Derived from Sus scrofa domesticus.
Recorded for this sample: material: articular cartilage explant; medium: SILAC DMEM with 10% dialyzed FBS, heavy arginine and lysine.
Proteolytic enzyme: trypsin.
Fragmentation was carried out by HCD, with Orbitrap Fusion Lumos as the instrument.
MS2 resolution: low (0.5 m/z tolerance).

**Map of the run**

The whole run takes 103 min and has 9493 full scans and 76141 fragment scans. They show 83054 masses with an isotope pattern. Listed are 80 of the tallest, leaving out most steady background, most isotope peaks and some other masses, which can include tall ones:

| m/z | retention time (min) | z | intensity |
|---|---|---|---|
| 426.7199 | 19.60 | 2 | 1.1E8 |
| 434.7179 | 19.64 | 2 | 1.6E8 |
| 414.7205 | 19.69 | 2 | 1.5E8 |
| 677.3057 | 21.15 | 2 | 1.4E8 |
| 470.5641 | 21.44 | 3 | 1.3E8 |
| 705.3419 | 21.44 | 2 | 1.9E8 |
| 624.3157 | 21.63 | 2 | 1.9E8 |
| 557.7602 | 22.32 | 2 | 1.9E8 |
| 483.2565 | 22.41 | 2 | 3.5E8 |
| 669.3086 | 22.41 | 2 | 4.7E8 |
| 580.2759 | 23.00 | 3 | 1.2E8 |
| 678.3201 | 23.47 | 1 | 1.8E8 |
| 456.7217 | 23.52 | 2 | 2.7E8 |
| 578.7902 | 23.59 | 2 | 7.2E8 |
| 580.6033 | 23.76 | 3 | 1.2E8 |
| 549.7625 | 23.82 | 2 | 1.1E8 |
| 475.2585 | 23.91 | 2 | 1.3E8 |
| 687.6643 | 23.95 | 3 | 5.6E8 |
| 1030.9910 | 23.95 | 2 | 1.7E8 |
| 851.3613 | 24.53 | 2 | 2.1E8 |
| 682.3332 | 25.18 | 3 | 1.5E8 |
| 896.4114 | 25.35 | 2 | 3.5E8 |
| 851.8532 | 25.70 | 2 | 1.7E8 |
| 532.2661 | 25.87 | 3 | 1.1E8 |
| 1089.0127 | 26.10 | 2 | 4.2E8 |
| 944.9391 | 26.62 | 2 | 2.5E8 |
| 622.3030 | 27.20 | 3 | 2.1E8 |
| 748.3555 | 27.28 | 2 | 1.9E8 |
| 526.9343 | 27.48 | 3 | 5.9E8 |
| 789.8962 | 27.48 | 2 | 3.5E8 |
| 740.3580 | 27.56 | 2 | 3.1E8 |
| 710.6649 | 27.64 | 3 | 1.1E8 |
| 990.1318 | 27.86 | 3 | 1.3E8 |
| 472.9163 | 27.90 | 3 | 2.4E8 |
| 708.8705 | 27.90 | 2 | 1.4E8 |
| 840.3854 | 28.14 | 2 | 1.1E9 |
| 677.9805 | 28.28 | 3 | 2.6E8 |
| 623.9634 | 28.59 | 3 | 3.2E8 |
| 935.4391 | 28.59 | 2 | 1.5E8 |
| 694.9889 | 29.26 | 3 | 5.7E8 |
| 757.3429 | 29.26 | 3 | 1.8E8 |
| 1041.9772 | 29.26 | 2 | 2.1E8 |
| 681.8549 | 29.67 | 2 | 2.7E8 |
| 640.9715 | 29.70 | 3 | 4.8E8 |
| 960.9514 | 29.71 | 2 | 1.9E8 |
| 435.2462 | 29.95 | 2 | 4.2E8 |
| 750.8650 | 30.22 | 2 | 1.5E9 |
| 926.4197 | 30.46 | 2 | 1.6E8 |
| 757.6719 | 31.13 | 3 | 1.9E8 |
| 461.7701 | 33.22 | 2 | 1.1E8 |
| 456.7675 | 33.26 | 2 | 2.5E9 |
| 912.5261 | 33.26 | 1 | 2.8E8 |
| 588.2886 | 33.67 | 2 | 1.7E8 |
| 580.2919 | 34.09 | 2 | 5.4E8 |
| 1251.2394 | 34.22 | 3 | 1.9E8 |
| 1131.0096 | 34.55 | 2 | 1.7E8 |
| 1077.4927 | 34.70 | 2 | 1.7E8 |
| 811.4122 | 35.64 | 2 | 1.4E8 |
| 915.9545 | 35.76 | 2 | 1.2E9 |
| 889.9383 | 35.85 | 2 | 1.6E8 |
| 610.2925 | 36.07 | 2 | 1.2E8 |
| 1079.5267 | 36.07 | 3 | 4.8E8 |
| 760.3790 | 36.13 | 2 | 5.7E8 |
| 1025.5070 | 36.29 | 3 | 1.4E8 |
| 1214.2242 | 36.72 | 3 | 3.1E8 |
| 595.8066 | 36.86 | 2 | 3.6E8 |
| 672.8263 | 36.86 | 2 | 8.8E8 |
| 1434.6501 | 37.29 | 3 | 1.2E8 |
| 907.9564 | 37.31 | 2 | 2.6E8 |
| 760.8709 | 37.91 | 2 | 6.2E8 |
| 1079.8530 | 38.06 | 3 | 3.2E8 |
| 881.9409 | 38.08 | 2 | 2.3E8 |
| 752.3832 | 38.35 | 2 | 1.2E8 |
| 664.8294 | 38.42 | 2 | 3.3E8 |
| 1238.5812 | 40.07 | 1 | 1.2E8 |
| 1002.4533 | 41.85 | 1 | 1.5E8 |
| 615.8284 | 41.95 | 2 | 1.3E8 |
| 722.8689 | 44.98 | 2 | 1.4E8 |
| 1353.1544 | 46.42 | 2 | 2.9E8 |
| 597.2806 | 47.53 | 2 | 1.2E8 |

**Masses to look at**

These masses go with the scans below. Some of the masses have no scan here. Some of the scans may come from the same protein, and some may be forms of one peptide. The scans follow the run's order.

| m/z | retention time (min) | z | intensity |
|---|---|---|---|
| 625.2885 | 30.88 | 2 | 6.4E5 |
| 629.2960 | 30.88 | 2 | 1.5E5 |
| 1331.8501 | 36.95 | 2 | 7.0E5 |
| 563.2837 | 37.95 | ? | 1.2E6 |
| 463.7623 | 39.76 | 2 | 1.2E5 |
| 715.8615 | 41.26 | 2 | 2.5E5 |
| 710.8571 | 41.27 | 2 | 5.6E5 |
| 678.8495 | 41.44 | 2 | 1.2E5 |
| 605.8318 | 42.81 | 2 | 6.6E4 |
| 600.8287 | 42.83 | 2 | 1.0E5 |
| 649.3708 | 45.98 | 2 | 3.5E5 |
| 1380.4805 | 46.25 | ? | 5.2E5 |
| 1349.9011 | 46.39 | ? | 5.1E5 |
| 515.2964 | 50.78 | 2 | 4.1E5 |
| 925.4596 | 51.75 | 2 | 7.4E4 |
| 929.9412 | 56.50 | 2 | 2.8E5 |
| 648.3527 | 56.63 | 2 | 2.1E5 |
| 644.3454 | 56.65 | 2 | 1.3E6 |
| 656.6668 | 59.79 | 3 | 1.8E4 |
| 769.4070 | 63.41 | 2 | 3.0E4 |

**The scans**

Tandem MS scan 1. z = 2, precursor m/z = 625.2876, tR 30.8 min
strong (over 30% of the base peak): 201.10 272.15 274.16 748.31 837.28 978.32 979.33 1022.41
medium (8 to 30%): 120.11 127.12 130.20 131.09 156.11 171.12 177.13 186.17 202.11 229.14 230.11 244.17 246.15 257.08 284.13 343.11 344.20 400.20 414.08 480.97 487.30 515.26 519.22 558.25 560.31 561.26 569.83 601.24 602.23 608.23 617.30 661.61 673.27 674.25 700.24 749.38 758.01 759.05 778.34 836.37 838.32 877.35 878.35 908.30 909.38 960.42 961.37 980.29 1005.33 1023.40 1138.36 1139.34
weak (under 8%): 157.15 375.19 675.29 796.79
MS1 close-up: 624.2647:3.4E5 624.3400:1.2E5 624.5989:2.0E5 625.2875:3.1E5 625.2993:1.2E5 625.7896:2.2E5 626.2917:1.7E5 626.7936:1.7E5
Annotation: y2 +PK at 244.17, y6 at 673.27, y7 +Y at 836.37, b2 +DI at 229.14, b3 +N at 343.11, b4 +A at 414.08, b7 +YNG at 748.31, b8 +E at 877.35, b5-NH3 at 560.31, b6-NH3 at 674.25, a2 at 201.10, b6-NH3 iso1 at 675.29, b7 iso1 at 749.38, b8 iso1 at 878.35
First choice: DINAYNGEEPK
Reliability: firm, 98%
Protein: Peroxiredoxin-6 (PRDX6, Q9TSX9)

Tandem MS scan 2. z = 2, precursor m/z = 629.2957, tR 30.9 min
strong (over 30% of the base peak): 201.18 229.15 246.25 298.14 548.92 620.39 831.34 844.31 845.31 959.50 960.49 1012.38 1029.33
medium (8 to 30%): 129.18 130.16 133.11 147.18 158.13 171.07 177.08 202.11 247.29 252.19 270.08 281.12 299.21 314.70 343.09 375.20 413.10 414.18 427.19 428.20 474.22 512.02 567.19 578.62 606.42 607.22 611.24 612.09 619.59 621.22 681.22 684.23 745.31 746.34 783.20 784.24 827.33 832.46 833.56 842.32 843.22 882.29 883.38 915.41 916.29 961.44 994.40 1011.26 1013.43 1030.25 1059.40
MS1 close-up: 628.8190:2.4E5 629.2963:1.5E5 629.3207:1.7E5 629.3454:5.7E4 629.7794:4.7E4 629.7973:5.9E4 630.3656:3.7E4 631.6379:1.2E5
Relative to scan 1, the neutral mass is about 8.02 Da heavier. Shared peaks include that scan's b2, b3 and b4. Moved by the same mass: scan 1's y2 to 252.19, y6 to 681.22, y7 to 844.31.
Annotation: y2 +PK[Label:13C(6)15N(2)] at 252.19, y5 +GEE at 567.19, y6 +N at 681.22, y7 +Y at 844.31, y8 +A at 915.41, y9 +N at 1029.33, b2 +DI at 229.15, b3 +N at 343.09, b4 +A at 414.18, y7-NH3 at 827.33, y9-NH3 at 1012.38, a2 at 201.18, precursor-H2O^2 at 620.39, y7 iso1 at 845.31, y8 iso1 at 916.29, y9-NH3 iso1 at 1013.43, y9 iso1 at 1030.25
First choice: DINAYNGEEPK[Label:13C(6)15N(2)]
Reliability: firm, 99%
Protein: Peroxiredoxin-6 (PRDX6, Q9TSX9)

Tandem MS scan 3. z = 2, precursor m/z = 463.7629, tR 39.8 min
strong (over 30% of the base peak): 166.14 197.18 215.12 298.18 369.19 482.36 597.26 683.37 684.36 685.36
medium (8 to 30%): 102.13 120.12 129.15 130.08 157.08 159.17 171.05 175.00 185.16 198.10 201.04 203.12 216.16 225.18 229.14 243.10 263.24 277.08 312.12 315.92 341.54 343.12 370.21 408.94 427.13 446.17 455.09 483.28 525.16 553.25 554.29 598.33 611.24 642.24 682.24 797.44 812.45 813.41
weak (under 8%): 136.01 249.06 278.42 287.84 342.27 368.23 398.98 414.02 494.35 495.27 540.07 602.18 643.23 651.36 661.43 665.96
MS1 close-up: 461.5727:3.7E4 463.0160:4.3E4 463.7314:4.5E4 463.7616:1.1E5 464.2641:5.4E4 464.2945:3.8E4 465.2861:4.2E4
Annotation: y1 +R[Label:13C(6)15N(4)] at 185.16, y2 +L at 298.18, y3 +A at 369.19, y4 +I at 482.36, y5 +D at 597.26, y6 +S at 684.36, y7 +L at 797.44, b2 +EL at 243.10, b2-H2O at 225.18, b3-H2O at 312.12, b4-H2O at 427.13, b6-H2O at 611.24, a1 at 102.13, a2 at 215.12, y3 iso1 at 370.21, y4 iso1 at 483.28, y5 iso1 at 598.33, y6 iso1 at 685.36
First choice: ELSDIALR[Label:13C(6)15N(4)]
Reliability: firm, 99%
Protein: Fructose-bisphosphate aldolase (ALDOC, A0A4X1TPV9)

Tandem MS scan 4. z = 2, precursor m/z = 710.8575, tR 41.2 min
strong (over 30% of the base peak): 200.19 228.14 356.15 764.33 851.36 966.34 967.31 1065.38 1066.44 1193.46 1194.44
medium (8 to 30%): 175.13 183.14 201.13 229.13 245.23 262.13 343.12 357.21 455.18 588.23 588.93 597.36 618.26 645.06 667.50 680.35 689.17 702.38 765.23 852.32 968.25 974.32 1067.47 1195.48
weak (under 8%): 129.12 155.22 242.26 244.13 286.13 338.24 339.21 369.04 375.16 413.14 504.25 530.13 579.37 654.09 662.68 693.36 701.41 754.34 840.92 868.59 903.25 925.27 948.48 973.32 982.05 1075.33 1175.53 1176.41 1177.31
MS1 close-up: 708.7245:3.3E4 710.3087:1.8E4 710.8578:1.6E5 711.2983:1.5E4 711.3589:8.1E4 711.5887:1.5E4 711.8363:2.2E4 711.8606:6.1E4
Annotation: y1 +R at 175.13, y2 +S at 262.13, y3 +I at 375.16, y4 +E at 504.25, y6 +PY at 764.33, y7 +S at 851.36, y8 +D at 966.34, y9 +V at 1065.38, y10 +Q at 1193.46, y10^2 at 597.36, b2 +NI at 228.14, b3 +Q at 356.15, b4 +V at 455.18, b7 +DSP at 754.34, y2-H2O at 244.13, y8-H2O at 948.48, y10-H2O at 1175.53, y10-NH3 at 1176.41, y10-H2O^2 at 588.23, b3-H2O at 338.24, b3-NH3 at 339.21, a2 at 200.19, y6 iso1 at 765.23, y7 iso1 at 852.32, y8 iso1 at 967.31, y9 iso1 at 1066.44, y10 iso1 at 1194.44
First choice: NIQVDSPYEISR
Reliability: firm, 99%
Protein: Dolichyl-diphosphooligosaccharide--protein glycosyltransferase subunit 1 (RPN1, Q9GMB0)

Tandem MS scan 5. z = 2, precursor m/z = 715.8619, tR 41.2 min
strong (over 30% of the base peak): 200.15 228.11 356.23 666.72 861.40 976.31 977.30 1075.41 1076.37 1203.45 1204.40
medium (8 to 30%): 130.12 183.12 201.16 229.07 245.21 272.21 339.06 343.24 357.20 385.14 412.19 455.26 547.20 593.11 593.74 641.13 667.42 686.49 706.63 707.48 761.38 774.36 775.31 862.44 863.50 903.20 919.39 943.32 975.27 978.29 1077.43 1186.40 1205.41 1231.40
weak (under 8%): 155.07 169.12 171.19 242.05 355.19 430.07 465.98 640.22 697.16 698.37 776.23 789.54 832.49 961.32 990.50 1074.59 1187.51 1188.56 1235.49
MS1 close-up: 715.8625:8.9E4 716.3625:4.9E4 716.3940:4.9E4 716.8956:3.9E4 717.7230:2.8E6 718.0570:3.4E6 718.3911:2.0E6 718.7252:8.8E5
Against scan 4, the neutral mass is about 10.01 Da heavier. Shared peaks include that scan's b2, b3 and b4. Moved by the same mass: scan 4's y2 to 272.21, y3 to 385.14, y6 to 774.36, y7 to 861.40, y8 to 976.31.
Annotation: y2 +SR[Label:13C(6)15N(4)] at 272.21, y3 +I at 385.14, y6 +PYE at 774.36, y7 +S at 861.40, y8 +D at 976.31, y9 +V at 1075.41, y10 +Q at 1203.45, b2 +NI at 228.11, b3 +Q at 356.23, b4 +V at 455.26, b3-NH3 at 339.06, b6-NH3 at 640.22, a2 at 200.15, precursor-H2O^2 at 706.63, b3 iso1 at 357.20, y6 iso1 at 775.31, y7 iso1 at 862.44, y8 iso1 at 977.30, y9 iso1 at 1076.37, y10 iso1 at 1204.40
First choice: NIQVDSPYEISR[Label:13C(6)15N(4)]
Reliability: firm, 99%
Protein: Dolichyl-diphosphooligosaccharide--protein glycosyltransferase subunit 1 (RPN1, Q9GMB0)

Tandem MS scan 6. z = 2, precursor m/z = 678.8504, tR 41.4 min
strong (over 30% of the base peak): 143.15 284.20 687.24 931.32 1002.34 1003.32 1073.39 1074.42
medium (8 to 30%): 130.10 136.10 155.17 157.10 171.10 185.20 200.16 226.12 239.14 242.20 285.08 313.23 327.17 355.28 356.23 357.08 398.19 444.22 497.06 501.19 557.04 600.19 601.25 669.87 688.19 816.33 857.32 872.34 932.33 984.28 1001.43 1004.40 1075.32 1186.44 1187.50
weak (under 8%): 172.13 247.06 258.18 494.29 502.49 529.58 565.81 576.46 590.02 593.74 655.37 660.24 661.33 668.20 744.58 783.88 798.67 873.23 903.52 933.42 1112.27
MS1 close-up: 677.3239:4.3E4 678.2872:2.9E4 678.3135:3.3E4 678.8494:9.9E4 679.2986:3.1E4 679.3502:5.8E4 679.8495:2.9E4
Annotation: y1 +K[Label:13C(6)15N(2)] at 155.17, y2 +A at 226.12, y4 +SM at 444.22, y5 +G at 501.19, y6 +V at 600.19, y7 +S at 687.24, y8 +E at 816.33, y9 +D at 931.32, y10 +A at 1002.34, y11 +A at 1073.39, y12 +L at 1186.44, y12^2 at 593.74, b2 +GI at 171.10, b3 +L at 284.20, b4 +A at 355.28, y10-H2O at 984.28, a2 at 143.15, a4 at 327.17, a5 at 398.19, precursor-H2O^2 at 669.87, y7 iso1 at 688.19, y9 iso1 at 932.33, y10 iso1 at 1003.32, y11 iso1 at 1074.42, y12 iso1 at 1187.50
First choice: GILAADESVGSMAK[Label:13C(6)15N(2)]
Reliability: firm, 99%
Protein: Fructose-bisphosphate aldolase (ALDOC, A0A4X1TPV9)

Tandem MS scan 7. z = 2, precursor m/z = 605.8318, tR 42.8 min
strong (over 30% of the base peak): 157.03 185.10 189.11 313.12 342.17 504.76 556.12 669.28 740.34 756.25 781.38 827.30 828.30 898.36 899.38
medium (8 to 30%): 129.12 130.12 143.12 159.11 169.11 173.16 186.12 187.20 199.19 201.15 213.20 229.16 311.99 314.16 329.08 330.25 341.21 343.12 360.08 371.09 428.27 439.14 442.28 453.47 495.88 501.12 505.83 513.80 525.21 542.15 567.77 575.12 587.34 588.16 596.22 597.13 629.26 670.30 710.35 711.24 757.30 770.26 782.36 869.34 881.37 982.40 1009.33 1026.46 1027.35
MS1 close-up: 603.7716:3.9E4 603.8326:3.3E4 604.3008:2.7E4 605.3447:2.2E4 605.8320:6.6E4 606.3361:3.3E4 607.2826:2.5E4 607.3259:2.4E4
Annotation: y2 +WR[Label:13C(6)15N(4)] at 371.09, y3 +A at 442.28, y4 +N at 556.12, y5 +L at 669.28, y6 +A at 740.34, y7 +S at 827.30, y8 +A at 898.36, y9^2 +Q at 513.80, b3 +ALQ at 313.12, b6 +ASA at 542.15, y8-NH3 at 881.37, b6-NH3 at 525.21, a2 at 157.03, y1 or b2 at 185.10, y9 or b10 at 1026.46, imm(W) at 159.11, y5 iso1 at 670.30, y7 iso1 at 828.30, y8 iso1 at 899.38
First choice: ALQASALNAWR[Label:13C(6)15N(4)]
Reliability: firm, 99%
Protein: Fructose-bisphosphate aldolase (ALDOC, A0A4X1TPV9)

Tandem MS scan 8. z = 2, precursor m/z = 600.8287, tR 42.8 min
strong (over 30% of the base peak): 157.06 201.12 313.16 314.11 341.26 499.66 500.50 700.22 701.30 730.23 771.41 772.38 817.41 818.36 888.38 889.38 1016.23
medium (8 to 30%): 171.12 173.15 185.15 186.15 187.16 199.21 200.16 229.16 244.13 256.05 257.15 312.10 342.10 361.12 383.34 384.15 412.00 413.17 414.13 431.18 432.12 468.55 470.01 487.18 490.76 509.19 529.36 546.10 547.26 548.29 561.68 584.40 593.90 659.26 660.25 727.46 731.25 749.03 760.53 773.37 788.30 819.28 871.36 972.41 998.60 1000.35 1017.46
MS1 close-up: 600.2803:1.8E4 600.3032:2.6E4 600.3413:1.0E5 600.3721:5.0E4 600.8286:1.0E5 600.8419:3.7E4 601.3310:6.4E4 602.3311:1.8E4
Relative to scan 7, this peptide measures about 10.01 Da lighter. Recurring here: scan 7's b3. Shifted by that mass: scan 7's y2 to 361.12, y3 to 432.12, y4 to 546.10, y5 to 659.26, y6 to 730.23.
Annotation: y2 +WR at 361.12, y3 +A at 432.12, y4 +N at 546.10, y5 +L at 659.26, y6 +A at 730.23, y7 +S at 817.41, y8 +A at 888.38, y9 +Q at 1016.23, b2 +AL at 185.15, b3 +Q at 313.16, b4 +A at 384.15, y3-H2O at 414.13, y8-NH3 at 871.36, a2 or y1-H2O at 157.06, y6 iso1 at 731.25, y7 iso1 at 818.36, y8 iso1 at 889.38
First choice: ALQASALNAWR
Reliability: firm, 99%
Protein: Fructose-bisphosphate aldolase (ALDOC, A0A4X1TPV9)

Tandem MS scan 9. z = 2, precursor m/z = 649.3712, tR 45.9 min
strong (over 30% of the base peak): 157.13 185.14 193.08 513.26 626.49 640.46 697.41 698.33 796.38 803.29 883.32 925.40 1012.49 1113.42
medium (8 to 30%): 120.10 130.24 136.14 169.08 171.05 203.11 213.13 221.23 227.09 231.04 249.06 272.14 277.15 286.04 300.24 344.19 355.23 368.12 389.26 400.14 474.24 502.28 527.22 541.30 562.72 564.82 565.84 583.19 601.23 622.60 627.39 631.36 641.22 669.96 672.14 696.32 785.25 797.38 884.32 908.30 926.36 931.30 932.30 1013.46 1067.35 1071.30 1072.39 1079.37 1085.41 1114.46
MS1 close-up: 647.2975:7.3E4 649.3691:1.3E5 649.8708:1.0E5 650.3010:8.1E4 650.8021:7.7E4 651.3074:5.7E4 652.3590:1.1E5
Annotation: y2 +SR[Label:13C(6)15N(4)] at 272.14, y3 +Q at 400.14, y4 +L at 513.26, y5 +L at 626.49, y6 +A at 697.41, y7 +V at 796.38, y8 +E at 925.40, y9 +S at 1012.49, y10 +T at 1113.42, b3 +ALT at 286.04, b5 +SE at 502.28, b6 +V at 601.23, b7 +A at 672.14, b8 +L at 785.25, b4-H2O at 355.23, b6-H2O at 583.19, a2 at 157.13, a5 at 474.24, y1 or b2 at 185.14, precursor-H2O^2 at 640.46, y5 iso1 at 627.39, y6 iso1 at 698.33, y7 iso1 at 797.38, y8 iso1 at 926.36, y9 iso1 at 1013.46, y10 iso1 at 1114.46
First choice: ALTSEVALLQSR[Label:13C(6)15N(4)]
Reliability: firm, 99%
Protein: Dolichyl-diphosphooligosaccharide--protein glycosyltransferase subunit 1 (RPN1, Q9GMB0)

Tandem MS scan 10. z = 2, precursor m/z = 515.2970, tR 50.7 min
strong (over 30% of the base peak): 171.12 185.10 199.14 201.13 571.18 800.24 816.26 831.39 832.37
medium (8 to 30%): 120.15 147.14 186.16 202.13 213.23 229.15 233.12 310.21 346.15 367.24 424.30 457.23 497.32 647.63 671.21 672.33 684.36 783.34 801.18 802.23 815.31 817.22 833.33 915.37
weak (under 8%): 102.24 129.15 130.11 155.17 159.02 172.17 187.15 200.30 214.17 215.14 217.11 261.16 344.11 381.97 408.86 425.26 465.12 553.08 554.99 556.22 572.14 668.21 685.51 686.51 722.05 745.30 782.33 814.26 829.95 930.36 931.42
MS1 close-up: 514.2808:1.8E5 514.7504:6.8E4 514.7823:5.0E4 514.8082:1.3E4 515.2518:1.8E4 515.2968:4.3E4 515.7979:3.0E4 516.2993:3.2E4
Annotation: y1 +K[Label:13C(6)15N(2)] at 155.17, y3 +PD at 367.24, y4 +G at 424.30, y5 +F at 571.18, y6 +I at 684.36, y7 +F at 831.39, b2 +VV at 199.14, b3 +F at 346.15, a2 at 171.12, imm(F) at 120.15, y4 iso1 at 425.26, y5 iso1 at 572.14, y6 iso1 at 685.51, y7 iso1 at 832.37
First choice: VVFIFGPDK[Label:13C(6)15N(2)]
Reliability: firm, 99%
Protein: Peroxiredoxin-6 (PRDX6, Q9TSX9)

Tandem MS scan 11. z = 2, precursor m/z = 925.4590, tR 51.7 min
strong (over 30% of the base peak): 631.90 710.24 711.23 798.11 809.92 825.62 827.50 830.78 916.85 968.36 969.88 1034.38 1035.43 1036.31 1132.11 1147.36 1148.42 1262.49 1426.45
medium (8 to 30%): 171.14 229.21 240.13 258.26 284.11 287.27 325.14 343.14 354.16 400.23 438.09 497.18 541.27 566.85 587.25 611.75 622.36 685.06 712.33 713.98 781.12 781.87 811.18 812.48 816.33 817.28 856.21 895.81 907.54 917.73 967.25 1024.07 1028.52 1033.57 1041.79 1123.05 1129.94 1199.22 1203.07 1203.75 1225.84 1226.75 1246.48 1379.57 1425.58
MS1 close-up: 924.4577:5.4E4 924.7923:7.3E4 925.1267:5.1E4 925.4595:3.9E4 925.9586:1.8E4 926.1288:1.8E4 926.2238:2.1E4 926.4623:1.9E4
Annotation: y6 at 710.24, y9 +PNI at 1034.38, y10 +L at 1147.36, y11 +V at 1246.48, b8 at 816.33, b6-NH3 at 587.25, b7-H2O at 685.06, y9 iso1 at 1035.43
First choice: NGDSVMVLPNIPEEEAK[Label:13C(6)15N(2)]
Reliability: speculative, 35%
Other contenders: MRGYHGDRGSHPRPAR, speculative, 10%
Protein: Peroxiredoxin-6 (PRDX6, Q9TSX9), if the peptide is right

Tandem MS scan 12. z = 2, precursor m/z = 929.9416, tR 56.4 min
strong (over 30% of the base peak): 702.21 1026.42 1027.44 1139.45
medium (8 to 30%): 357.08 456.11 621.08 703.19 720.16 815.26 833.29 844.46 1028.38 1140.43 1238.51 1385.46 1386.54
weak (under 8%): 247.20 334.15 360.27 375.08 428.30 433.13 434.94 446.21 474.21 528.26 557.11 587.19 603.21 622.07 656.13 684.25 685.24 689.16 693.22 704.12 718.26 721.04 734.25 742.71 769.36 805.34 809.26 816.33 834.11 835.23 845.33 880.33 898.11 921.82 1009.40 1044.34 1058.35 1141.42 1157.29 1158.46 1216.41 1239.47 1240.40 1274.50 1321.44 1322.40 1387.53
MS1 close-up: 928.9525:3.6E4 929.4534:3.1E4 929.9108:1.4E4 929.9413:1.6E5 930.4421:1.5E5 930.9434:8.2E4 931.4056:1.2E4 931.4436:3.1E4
Annotation: y6 at 702.21, y7 +I at 815.26, y9 +PN at 1026.42, y10 +L at 1139.45, y11 +V at 1238.51, y12 +M[Oxidation] at 1385.46, y12^2 at 693.22, y13^2 +V at 742.71, b4 at 375.08, b6 +VM[Oxidation] at 621.08, b7 +V at 720.16, b8 +L at 833.29, b10 +PN at 1044.34, b11 +I at 1157.29, y5-H2O at 587.19, y9-NH3 at 1009.40, b4-H2O at 357.08, b6-H2O at 603.21, a5 at 446.21, a8 at 805.34, b5-H2O or y8-H2O^2 at 456.11, b6 iso1 at 622.07, b7 iso1 at 721.04, b8 iso1 at 834.11, y9 iso1 at 1027.44, b11 iso1 at 1158.46, y11 iso1 at 1239.47, y12 iso1 at 1386.54
First choice: N[Deamidated]GDSVM[Oxidation]VLPNIPEEEAK
Reliability: good, 85%
Protein: Peroxiredoxin-6 (PRDX6, Q9TSX9)

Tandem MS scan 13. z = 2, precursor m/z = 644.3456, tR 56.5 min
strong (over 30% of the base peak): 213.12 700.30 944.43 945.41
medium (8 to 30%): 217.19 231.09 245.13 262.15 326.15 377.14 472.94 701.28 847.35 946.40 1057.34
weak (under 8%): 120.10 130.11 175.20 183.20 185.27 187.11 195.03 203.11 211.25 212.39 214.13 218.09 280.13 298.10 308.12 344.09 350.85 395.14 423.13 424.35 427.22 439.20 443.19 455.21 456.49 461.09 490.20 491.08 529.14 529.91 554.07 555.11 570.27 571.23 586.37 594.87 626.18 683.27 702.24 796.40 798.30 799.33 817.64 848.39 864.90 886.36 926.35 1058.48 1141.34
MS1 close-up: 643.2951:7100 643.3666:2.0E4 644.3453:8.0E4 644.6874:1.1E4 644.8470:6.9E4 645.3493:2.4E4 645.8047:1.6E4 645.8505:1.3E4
Annotation: y2 +DK at 262.15, y3 +D at 377.14, y4 +I at 490.20, y6 +PI at 700.30, y7 +F at 847.35, y8 +P at 944.43, y8^2 at 472.94, y9 +L at 1057.34, b2 +ET at 231.09, b3 +L at 344.09, b7 at 798.30, y1-NH3 at 130.11, y2-NH3 at 245.13, y6-NH3 at 683.27, y8-H2O at 926.35, b2-H2O at 213.12, b3-H2O at 326.15, b4-H2O at 423.13, b5-H2O at 570.27, a2 at 203.11, imm(F) at 120.10, y4 iso1 at 491.08, y6 iso1 at 701.28, y7 iso1 at 848.39, y8 iso1 at 945.41, y9 iso1 at 1058.48
First choice: ETLPFPIIDDK
Reliability: firm, 99%
Protein: Peroxiredoxin-6 (PRDX6, Q9TSX9)

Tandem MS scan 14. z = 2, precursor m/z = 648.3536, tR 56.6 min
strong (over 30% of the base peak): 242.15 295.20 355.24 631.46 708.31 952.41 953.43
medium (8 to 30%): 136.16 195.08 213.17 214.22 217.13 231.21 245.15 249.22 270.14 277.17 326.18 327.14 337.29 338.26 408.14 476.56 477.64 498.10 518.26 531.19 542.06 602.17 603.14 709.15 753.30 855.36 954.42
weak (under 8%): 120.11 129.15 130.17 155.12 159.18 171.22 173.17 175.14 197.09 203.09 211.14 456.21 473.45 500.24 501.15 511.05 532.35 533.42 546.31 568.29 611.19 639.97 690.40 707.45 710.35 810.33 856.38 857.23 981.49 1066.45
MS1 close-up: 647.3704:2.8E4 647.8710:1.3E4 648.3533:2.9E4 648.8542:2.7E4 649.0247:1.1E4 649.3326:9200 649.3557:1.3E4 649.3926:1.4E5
Relative to scan 13, the neutral mass is about 8.02 Da heavier. The peaks in common include that scan's b2. Shifted by that mass: that scan's y2 to 270.14, y4 to 498.10, y6 to 708.31, y7 to 855.36, y8 to 952.41.
Annotation: y1 +K[Label:13C(6)15N(2)] at 155.12, y2 +D at 270.14, y4 +ID at 498.10, y5 +I at 611.19, y6 +P at 708.31, y7 +F at 855.36, y8 +P at 952.41, y8^2 at 476.56, y9^2 +L at 533.42, b2 +ET at 231.21, y6-H2O at 690.40, b2-H2O at 213.17, b3-H2O at 326.18, a2 at 203.09, imm(F) at 120.11, y6 iso1 at 709.15, y7 iso1 at 856.38, y8 iso1 at 953.43
First choice: ETLPFPIIDDK[Label:13C(6)15N(2)]
Reliability: firm, 99%
Protein: Peroxiredoxin-6 (PRDX6, Q9TSX9)

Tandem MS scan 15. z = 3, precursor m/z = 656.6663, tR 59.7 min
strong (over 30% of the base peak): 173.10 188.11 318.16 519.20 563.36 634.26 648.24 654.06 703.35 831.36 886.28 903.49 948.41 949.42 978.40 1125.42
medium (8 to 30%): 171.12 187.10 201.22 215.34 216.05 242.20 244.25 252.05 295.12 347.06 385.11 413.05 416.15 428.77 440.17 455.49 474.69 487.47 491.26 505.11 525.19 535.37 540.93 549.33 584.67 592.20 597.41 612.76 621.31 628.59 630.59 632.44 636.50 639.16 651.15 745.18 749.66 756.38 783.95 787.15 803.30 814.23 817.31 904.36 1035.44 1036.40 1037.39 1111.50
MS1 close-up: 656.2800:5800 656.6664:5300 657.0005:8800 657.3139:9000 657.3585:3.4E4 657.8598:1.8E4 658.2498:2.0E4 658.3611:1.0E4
Annotation: none made
First choice: unknown

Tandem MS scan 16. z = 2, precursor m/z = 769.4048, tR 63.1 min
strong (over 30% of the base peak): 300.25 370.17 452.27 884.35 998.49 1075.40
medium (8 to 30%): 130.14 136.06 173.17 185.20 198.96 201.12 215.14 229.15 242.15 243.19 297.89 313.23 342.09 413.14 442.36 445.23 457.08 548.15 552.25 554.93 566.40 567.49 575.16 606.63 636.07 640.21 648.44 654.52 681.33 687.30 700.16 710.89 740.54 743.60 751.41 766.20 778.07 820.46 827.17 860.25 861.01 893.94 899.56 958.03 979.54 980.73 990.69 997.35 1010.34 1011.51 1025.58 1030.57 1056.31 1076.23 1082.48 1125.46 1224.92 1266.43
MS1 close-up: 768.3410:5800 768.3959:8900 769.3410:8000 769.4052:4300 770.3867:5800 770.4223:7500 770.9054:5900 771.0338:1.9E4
Annotation: y4 at 452.27, y7 +M[Oxidation]LD at 827.17, y8 +G at 884.35, y9 +L at 997.35, y10 +Q at 1125.46, b2 +DL at 229.15, b3 +A at 300.25, b4 +I at 413.14, a2 at 201.12
First choice: DLAIQLGM[Oxidation]LDPAEK[Label:13C(6)15N(2)]
Reliability: firm, 98%
Protein: Peroxiredoxin-6 (PRDX6, Q9TSX9)

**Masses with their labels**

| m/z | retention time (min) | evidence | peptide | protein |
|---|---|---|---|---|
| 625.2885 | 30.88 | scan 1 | DINAYNGEEPK | PRDX6 |
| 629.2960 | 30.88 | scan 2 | DINAYNGEEPK[Label:13C(6)15N(2)] | PRDX6 |
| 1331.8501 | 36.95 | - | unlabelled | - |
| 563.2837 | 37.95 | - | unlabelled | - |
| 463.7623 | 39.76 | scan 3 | ELSDIALR[Label:13C(6)15N(4)] | ALDOC |
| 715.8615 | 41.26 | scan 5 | NIQVDSPYEISR[Label:13C(6)15N(4)] | RPN1 |
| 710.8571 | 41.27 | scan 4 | NIQVDSPYEISR | RPN1 |
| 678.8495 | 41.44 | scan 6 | GILAADESVGSMAK[Label:13C(6)15N(2)] | ALDOC |
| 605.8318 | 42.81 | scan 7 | ALQASALNAWR[Label:13C(6)15N(4)] | ALDOC |
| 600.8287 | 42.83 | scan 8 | ALQASALNAWR | ALDOC |
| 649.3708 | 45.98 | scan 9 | ALTSEVALLQSR[Label:13C(6)15N(4)] | RPN1 |
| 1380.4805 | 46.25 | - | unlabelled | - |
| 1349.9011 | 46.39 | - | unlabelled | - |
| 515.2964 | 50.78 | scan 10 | VVFIFGPDK[Label:13C(6)15N(2)] | PRDX6 |
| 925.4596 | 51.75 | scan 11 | NGDSVMVLPNIPEEEAK[Label:13C(6)15N(2)] (only a guess) | PRDX6, if the peptide is right |
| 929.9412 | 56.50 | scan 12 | N[Deamidated]GDSVM[Oxidation]VLPNIPEEEAK | PRDX6 |
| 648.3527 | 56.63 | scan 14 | ETLPFPIIDDK[Label:13C(6)15N(2)] | PRDX6 |
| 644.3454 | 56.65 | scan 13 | ETLPFPIIDDK | PRDX6 |
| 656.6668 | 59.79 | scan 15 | unlabelled | - |
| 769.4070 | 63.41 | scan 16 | DLAIQLGM[Oxidation]LDPAEK[Label:13C(6)15N(2)] | PRDX6 |

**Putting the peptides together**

- Scans 1, 2, 10, 12, 13, 14 and 16: 5 peptides of Peroxiredoxin-6 (PRDX6, Q9TSX9). These scans cover residues 85-106, 109-122, 133-141 and 183-199 of its 224 residues. Scan 11 may belong here too.
- Scans 3, 6, 7 and 8: 3 peptides of Fructose-bisphosphate aldolase (ALDOC, A0A4X1TPV9). These scans cover residues 85-92, 99-112 and 375-385 of its 434 residues.
- Scans 4, 5 and 9: 2 peptides of Dolichyl-diphosphooligosaccharide--protein glycosyltransferase subunit 1 (RPN1, Q9GMB0). These scans cover residues 381-392 and 526-537 of its 608 residues.